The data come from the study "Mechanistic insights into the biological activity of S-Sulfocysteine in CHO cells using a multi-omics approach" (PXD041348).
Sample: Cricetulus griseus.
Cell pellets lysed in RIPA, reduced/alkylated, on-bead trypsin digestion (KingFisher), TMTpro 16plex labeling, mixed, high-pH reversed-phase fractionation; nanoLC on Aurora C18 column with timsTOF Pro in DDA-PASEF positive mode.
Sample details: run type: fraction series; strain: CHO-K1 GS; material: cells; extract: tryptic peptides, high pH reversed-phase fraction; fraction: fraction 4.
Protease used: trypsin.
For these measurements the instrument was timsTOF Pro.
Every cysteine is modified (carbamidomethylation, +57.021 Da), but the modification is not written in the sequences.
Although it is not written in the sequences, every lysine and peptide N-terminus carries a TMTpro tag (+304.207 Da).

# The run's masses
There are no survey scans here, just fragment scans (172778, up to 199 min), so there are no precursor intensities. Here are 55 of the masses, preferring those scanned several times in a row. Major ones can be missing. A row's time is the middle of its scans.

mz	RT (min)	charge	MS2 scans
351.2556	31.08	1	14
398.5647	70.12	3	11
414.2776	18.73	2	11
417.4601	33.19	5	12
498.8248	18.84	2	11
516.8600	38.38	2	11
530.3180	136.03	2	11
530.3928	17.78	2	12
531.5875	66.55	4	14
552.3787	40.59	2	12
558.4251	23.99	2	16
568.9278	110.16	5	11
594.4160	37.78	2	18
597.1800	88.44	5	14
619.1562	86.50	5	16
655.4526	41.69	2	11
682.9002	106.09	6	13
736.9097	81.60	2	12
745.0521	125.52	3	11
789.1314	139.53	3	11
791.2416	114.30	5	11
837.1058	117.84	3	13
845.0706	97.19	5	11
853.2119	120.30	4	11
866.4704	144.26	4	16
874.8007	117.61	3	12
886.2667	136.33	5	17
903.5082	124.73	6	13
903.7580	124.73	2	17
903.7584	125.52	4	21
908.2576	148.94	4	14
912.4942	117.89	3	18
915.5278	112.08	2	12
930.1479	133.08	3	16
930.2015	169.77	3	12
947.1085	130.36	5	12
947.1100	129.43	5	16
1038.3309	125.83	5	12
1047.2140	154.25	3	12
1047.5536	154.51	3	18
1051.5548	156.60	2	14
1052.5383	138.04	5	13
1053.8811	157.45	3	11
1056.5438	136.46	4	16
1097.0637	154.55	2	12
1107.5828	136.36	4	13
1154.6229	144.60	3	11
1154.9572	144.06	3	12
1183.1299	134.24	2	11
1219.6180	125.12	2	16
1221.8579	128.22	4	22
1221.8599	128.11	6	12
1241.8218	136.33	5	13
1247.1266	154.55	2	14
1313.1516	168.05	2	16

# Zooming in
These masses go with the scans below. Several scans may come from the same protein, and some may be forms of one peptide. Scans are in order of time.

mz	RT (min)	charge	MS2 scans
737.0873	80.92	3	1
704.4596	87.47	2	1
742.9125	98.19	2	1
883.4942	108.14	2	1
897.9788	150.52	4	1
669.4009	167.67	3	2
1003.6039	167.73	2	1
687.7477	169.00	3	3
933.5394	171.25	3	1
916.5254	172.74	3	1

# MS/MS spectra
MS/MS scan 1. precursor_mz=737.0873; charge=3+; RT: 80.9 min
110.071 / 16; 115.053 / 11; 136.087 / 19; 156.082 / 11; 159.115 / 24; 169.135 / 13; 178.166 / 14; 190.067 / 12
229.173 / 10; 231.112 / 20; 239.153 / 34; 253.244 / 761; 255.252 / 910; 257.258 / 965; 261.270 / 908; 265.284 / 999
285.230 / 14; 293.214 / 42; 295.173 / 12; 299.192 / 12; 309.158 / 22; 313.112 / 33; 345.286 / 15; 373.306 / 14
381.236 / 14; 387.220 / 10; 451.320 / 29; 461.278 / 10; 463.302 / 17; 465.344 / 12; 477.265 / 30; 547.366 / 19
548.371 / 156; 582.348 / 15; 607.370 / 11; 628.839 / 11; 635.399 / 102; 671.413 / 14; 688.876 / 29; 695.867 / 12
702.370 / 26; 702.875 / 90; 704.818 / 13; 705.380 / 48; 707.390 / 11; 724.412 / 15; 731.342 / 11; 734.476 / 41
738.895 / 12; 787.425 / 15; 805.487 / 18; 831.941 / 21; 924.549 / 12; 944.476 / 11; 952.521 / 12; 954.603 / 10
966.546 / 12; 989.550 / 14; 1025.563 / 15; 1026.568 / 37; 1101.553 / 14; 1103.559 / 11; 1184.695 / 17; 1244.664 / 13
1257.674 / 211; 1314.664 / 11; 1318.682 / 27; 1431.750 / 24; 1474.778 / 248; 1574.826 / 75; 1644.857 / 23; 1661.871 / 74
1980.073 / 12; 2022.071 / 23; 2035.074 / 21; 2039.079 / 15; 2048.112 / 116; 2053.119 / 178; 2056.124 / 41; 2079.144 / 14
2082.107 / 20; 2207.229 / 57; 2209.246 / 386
Best candidate: KSTGCDFAVSPK (90%)
Source protein: Succinyl-CoA:3-ketoacid-coenzyme A transferase (Oxct1, G3HHF3)
What each peak is: 2209.25 = prec, 1257.67 = b6, 548.37 = y2, 635.40 = y3, 702.88 = b7++, 1661.87 = b10, 734.48 = y4, 451.32 = y1, 1644.86 = b10-NH3, 463.30 = b3++

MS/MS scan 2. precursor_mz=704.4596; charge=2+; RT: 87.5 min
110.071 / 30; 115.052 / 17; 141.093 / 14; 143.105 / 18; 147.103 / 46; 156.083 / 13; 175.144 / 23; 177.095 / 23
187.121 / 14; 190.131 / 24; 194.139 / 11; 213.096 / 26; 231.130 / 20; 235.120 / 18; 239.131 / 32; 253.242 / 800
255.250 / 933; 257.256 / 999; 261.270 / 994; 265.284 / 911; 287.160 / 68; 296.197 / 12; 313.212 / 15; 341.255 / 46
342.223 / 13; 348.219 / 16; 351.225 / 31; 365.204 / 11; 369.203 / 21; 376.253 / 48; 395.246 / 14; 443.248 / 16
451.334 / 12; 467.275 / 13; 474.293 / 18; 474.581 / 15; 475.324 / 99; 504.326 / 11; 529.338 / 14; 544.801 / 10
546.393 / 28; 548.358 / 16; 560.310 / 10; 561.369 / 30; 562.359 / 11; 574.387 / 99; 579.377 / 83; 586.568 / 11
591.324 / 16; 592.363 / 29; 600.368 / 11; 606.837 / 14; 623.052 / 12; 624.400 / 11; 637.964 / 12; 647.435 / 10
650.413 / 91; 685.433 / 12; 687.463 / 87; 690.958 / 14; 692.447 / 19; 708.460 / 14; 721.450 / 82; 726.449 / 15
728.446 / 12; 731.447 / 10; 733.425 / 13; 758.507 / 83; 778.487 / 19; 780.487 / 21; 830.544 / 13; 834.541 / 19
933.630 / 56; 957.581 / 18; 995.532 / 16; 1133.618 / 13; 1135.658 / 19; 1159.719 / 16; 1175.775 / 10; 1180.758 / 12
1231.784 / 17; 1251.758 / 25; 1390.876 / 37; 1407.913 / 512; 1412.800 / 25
Best candidate: AVVLAAQK (90%)
Source protein: Large ribosomal subunit protein uL11m (Mrpl11, G3I2H2)
What each peak is: 1407.91 = prec, 574.39 = b3, 475.32 = b2, 650.41 = y3, 579.38 = y2, 758.51 = b5, 721.45 = y4, 376.25 = b1, 561.37 = y2-H2O, 546.39 = a3, 834.54 = y5

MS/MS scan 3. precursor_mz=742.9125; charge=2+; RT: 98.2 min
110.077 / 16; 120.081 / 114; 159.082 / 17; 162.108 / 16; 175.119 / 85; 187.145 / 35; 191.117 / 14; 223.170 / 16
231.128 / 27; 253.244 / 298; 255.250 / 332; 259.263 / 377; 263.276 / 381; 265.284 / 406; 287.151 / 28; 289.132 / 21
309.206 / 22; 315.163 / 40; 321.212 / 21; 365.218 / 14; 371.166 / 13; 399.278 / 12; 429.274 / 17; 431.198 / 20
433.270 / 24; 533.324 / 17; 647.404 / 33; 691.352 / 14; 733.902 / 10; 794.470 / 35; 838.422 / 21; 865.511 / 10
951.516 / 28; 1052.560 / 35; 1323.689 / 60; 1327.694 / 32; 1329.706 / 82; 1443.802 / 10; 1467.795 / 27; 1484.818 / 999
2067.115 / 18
Best candidate: QTLFASQVMR (90%)
Source protein: Cytosolic purine 5'-nucleotidase (H671_3g8522, A0A061IFF4)
What each peak is: 1484.82 = prec, 120.08 = immonium F, 175.12 = y1, 794.47 = b4, 1052.56 = y9, 647.40 = b3, 951.52 = y8, 433.27 = b1, 289.13 = y2-NH3, 838.42 = y7, 691.35 = y6, 733.90 = prec-H2O++, 865.51 = b5

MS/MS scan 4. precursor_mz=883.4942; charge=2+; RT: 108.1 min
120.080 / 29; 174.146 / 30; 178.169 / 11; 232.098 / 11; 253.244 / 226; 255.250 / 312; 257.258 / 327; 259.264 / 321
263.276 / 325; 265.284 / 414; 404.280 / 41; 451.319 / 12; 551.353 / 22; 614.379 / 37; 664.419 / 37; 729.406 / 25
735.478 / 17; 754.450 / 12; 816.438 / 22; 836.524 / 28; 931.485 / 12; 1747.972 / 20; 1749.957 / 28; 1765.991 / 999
Best candidate: VFLATNSDYK (90%)
Source protein: Cytosolic purine 5'-nucleotidase (H671_3g8522, A0A061IFF4)
What each peak is: 1765.99 = prec, 404.28 = b1, 614.38 = y2, 120.08 = immonium F, 836.52 = b5, 729.41 = y3, 816.44 = y4, 551.35 = b2, 735.48 = b4, 451.32 = y1

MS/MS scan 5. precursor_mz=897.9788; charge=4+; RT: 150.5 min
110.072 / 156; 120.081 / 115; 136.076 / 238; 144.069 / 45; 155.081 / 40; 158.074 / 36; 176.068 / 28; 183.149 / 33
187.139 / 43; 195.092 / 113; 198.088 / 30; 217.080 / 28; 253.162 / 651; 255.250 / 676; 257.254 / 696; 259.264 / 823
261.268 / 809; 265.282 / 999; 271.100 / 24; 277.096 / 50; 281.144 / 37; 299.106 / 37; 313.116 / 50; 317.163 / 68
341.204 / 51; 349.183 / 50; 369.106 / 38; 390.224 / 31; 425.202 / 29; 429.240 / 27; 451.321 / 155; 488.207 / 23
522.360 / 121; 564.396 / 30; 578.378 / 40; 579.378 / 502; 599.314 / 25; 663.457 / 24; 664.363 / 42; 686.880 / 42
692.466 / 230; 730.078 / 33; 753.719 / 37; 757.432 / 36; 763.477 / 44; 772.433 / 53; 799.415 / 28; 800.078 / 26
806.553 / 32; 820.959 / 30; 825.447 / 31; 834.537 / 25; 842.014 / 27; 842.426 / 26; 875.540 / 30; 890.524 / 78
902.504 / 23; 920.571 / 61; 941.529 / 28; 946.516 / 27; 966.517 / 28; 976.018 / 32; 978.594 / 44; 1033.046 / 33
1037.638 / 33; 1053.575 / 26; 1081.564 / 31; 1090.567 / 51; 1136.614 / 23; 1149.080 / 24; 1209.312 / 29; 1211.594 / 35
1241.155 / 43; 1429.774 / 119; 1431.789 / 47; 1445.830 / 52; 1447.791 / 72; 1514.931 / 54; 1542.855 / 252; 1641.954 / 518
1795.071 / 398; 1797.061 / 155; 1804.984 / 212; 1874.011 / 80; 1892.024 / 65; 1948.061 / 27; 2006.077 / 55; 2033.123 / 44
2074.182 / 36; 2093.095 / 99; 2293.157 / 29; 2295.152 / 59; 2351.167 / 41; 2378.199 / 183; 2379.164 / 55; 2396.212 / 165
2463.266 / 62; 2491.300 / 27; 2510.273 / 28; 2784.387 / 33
Best candidate: IGTYTGPLQHGIVYSGGSSDTICDLLGAK (99%)
Source protein: Cytosolic purine 5'-nucleotidase (H671_3g8522, A0A061IFF4)
What each peak is: 1641.95 = b13, 579.38 = y3, 1542.86 = b12, 136.08 = immonium Y, 692.47 = y4, 1804.98 = b14, 2378.20 = b21-H2O, 2396.21 = b21, 110.07 = immonium H, 451.32 = y1, 522.36 = y2, 1429.77 = b11, 2093.10 = b18, 1874.01 = b15-H2O, 1892.02 = b15, 920.57 = y6, 2295.15 = b20, 2379.16 = b21-NH3, 2006.08 = b17, 1090.57 = b19++, 686.88 = b10++, 2784.39 = b24, 1081.56 = b19-H2O++, 966.52 = b16-NH3++, 2491.30 = b22-H2O, 946.52 = b15++

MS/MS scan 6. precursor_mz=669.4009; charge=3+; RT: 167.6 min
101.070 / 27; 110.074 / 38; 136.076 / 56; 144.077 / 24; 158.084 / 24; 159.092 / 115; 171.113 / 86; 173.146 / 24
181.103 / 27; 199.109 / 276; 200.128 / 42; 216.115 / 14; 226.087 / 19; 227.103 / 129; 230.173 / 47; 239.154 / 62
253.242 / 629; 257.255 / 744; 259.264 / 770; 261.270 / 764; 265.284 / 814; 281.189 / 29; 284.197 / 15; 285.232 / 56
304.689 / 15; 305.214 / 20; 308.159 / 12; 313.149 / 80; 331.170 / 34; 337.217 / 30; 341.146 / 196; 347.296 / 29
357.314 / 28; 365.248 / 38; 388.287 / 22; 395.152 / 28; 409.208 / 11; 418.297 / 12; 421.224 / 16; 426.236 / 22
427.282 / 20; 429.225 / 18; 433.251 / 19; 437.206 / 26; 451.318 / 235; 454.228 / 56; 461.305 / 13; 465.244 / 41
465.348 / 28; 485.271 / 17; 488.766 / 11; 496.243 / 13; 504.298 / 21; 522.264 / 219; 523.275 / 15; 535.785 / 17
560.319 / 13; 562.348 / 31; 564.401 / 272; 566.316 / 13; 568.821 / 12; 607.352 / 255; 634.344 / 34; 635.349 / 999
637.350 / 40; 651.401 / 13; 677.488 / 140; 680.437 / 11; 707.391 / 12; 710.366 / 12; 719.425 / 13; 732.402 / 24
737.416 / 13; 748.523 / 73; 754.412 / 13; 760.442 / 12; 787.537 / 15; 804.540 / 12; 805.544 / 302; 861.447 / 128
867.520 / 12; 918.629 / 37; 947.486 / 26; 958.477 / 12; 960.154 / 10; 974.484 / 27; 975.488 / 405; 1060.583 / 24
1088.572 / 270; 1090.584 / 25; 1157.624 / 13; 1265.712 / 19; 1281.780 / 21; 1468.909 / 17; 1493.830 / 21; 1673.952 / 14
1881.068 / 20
Best candidate: CGIPENLIGALLK (99%)
Source protein: Succinyl-CoA:3-ketoacid-coenzyme A transferase (Oxct1, G3HHF3)
What each peak is: 635.35 = b3, 975.49 = b6, 805.54 = y5, 564.40 = y2, 1088.57 = b7, 607.35 = a3, 451.32 = y1, 522.26 = b2, 341.15 = PEN internal, 677.49 = y3, 861.45 = b5, 748.52 = y4, 454.23 = IPEN internal, 465.24 = b1, 918.63 = y6, 947.49 = a6, 732.40 = b4, 305.21 = cleaved tag, 284.20 = LIG internal

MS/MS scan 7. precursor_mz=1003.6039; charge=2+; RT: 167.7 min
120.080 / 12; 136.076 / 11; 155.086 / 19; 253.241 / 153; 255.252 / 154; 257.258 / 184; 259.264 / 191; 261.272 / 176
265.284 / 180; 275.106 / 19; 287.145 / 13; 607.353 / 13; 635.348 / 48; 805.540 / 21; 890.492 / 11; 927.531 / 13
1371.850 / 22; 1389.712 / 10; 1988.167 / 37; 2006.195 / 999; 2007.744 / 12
Best candidate: CGIPENLIGALLK (60%)
Source protein: Succinyl-CoA:3-ketoacid-coenzyme A transferase (Oxct1, G3HHF3), if the peptide is right
What each peak is: 2006.20 = prec, 635.35 = b3, 1371.85 = y10, 805.54 = y5, 607.35 = a3

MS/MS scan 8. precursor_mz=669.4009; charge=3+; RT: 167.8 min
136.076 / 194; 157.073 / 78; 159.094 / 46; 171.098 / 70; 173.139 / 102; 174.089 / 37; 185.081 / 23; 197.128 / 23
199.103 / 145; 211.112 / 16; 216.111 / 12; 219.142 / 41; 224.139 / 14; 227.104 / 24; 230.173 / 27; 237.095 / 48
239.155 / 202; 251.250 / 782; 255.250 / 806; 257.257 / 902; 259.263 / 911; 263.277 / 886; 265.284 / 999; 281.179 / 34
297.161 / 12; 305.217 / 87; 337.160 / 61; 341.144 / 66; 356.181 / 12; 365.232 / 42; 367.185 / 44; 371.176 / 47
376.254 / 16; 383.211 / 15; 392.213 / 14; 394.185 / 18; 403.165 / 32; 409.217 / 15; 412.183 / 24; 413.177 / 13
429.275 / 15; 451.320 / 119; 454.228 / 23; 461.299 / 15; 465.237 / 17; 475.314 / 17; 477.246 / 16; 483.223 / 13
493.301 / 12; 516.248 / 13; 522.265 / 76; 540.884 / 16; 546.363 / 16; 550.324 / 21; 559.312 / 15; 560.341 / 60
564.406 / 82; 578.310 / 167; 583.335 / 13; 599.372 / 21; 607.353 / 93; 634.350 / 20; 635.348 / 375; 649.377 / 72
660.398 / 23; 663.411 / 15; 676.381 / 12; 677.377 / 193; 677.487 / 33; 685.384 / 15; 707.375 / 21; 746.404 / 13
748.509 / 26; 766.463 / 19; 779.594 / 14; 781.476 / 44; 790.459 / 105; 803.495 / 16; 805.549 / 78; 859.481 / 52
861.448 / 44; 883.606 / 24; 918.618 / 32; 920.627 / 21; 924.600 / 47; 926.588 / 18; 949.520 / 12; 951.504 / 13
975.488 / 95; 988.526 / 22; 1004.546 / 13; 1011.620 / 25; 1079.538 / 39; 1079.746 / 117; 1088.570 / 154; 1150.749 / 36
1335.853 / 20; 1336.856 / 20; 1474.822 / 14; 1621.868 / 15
The same precursor as scan 6 and at about the same time. Recurring here: scan 6's b5, b6, b7, y1, y2, y3, y5 and y6.
Best candidate: CGIPENLIGALLK (90%)
Source protein: Succinyl-CoA:3-ketoacid-coenzyme A transferase (Oxct1, G3HHF3)
What each peak is: 635.35 = b3, 1088.57 = b7, 451.32 = y1, 975.49 = b6, 607.35 = a3, 564.41 = y2, 805.55 = y5, 522.27 = b2, 861.45 = b5, 677.49 = y3, 918.62 = y6, 465.24 = b1

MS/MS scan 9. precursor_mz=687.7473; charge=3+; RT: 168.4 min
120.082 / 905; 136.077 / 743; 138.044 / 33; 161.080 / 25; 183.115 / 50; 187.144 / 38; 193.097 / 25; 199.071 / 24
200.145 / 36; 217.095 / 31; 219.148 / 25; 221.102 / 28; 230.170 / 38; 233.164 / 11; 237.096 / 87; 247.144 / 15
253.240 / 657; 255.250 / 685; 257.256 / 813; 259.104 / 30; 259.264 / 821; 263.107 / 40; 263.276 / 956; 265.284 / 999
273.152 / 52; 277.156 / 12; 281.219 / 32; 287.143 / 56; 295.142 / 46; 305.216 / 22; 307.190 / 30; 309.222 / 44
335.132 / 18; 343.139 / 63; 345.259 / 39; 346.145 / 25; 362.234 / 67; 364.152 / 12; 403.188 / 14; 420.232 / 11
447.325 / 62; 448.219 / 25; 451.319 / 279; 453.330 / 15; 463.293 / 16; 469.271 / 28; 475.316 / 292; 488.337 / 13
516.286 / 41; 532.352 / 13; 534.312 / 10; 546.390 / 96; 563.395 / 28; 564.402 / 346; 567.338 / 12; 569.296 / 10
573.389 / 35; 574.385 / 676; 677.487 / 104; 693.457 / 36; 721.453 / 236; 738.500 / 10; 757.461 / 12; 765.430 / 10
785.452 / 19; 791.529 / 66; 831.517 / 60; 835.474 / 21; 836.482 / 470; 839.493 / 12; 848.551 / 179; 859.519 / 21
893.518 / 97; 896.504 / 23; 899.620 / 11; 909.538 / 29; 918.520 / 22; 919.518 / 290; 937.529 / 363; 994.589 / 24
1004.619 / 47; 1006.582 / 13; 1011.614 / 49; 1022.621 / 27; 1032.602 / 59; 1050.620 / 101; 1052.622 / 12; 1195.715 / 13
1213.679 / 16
Best candidate: GLVFDTLYGNLLK (99%)
Source protein: Cytosolic purine 5'-nucleotidase (H671_3g8522, A0A061IFF4)
What each peak is: 120.08 = immonium F, 136.08 = immonium Y, 574.39 = b3, 836.48 = b5, 937.53 = b6, 564.40 = y2, 475.32 = b2, 919.52 = b6-H2O, 451.32 = y1, 721.45 = b4, 848.55 = y5, 677.49 = y3, 1050.62 = b7, 546.39 = a3, 362.23 = b1, 791.53 = y4, 447.33 = a2, 831.52 = y5-NH3, 1032.60 = b7-H2O, 1011.61 = y6, 693.46 = a4, 909.54 = a6, 1022.62 = a7, 219.15 = VF-CO internal, 448.22 = LYGN internal, 994.59 = y6-NH3, 305.22 = cleaved tag, 335.13 = YGN internal, 1213.68 = b8, 247.14 = VF internal, 567.34 = y12+++, 277.16 = LY internal, 364.15 = FDT internal

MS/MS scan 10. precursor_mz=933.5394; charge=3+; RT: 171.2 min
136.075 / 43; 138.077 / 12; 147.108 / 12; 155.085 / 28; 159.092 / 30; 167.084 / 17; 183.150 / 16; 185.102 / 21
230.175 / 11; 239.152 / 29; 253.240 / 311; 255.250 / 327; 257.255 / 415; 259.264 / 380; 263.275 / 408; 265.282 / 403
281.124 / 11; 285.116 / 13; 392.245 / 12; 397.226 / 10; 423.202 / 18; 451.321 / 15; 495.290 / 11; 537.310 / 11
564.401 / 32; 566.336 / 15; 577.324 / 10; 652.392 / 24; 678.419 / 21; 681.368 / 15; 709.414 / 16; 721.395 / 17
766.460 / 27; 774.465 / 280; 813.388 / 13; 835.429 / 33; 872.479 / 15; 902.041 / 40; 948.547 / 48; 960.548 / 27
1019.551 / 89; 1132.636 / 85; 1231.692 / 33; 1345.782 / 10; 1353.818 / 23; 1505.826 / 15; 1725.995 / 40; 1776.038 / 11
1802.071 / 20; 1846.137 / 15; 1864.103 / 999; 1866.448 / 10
Best candidate: MTPSNIAIVLGPNLLWPPEK (90%)
Source protein: SH3 domain-binding protein 1 (Sh3bp1, A0A9J7FI54)
What each peak is: 774.47 = y4, 1019.55 = b7, 1132.64 = b8, 1726.00 = b14, 835.43 = b5, 1231.69 = b9, 159.09 = immonium W, 960.55 = y5, 721.40 = b4, 451.32 = y1, 537.31 = b2

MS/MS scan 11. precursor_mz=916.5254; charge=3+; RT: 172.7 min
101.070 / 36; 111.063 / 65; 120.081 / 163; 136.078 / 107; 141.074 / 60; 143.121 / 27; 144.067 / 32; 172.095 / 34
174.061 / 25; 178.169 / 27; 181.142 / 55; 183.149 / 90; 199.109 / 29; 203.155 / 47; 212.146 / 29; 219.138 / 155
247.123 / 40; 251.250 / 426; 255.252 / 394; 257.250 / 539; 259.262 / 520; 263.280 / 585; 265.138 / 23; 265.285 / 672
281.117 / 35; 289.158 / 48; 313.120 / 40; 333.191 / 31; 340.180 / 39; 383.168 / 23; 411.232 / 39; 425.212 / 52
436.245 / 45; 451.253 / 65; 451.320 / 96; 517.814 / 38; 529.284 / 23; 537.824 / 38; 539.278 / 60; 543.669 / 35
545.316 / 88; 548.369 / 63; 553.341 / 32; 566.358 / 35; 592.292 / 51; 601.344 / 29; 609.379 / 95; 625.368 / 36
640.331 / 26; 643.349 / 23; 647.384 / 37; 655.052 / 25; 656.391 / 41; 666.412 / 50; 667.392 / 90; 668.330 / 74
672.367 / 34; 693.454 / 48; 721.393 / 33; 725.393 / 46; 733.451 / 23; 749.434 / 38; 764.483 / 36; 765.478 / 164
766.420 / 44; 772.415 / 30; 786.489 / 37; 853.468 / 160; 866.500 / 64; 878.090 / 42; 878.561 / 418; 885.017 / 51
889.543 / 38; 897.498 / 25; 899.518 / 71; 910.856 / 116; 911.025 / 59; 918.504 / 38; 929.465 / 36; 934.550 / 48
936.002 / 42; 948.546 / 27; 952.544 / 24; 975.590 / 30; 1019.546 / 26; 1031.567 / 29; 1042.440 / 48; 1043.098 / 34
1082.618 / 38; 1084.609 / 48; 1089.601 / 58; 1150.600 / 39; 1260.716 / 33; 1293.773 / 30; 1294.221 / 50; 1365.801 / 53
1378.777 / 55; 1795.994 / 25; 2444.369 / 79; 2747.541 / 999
Best candidate: TFLVIPELAQELHVWTDK (99%)
Source protein: Cytosolic purine 5'-nucleotidase (H671_3g8522, A0A061IFF4)
What each peak is: 2747.54 = prec, 878.56 = b5, 765.48 = b4, 120.08 = immonium F, 853.47 = y4, 910.86 = prec-NH3+++, 451.32 = y1, 667.39 = y3, 1089.60 = y6, 666.41 = b3, 1082.62 = b16-H2O++, 101.07 = immonium Q, 566.36 = y2, 721.39 = y9-H2O++, 553.34 = b2, 1795.99 = b13, 952.54 = y5

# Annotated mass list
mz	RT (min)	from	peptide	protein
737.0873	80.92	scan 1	KSTGCDFAVSPK	Oxct1
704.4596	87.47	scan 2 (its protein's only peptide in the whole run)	AVVLAAQK	Mrpl11 (rests on one peptide)
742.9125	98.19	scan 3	QTLFASQVMR	Cytosolic purine 5'-nucleotidase (A0A061IFF4)
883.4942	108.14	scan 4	VFLATNSDYK	Cytosolic purine 5'-nucleotidase (A0A061IFF4)
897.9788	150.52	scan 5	IGTYTGPLQHGIVYSGGSSDTICDLLGAK	Cytosolic purine 5'-nucleotidase (A0A061IFF4)
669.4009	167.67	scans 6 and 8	CGIPENLIGALLK	Oxct1
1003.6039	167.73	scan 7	CGIPENLIGALLK (uncertain)	Oxct1, if the peptide is right
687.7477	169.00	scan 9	GLVFDTLYGNLLK	Cytosolic purine 5'-nucleotidase (A0A061IFF4)
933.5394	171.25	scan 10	MTPSNIAIVLGPNLLWPPEK	Sh3bp1
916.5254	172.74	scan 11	TFLVIPELAQELHVWTDK	Cytosolic purine 5'-nucleotidase (A0A061IFF4)

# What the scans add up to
- Scans 1, 6 and 8: 2 peptides of Succinyl-CoA:3-ketoacid-coenzyme A transferase (Oxct1, G3HHF3). These scans cover residues 67-79 and 500-511 of its 520 residues. Scan 7 may belong here too.
- Scans 3, 4, 5, 9 and 11: 5 peptides of Cytosolic purine 5'-nucleotidase (H671_3g8522, A0A061IFF4). These scans cover residues 161-173, 307-316, 376-404, 430-447 and 509-518 of its 622 residues.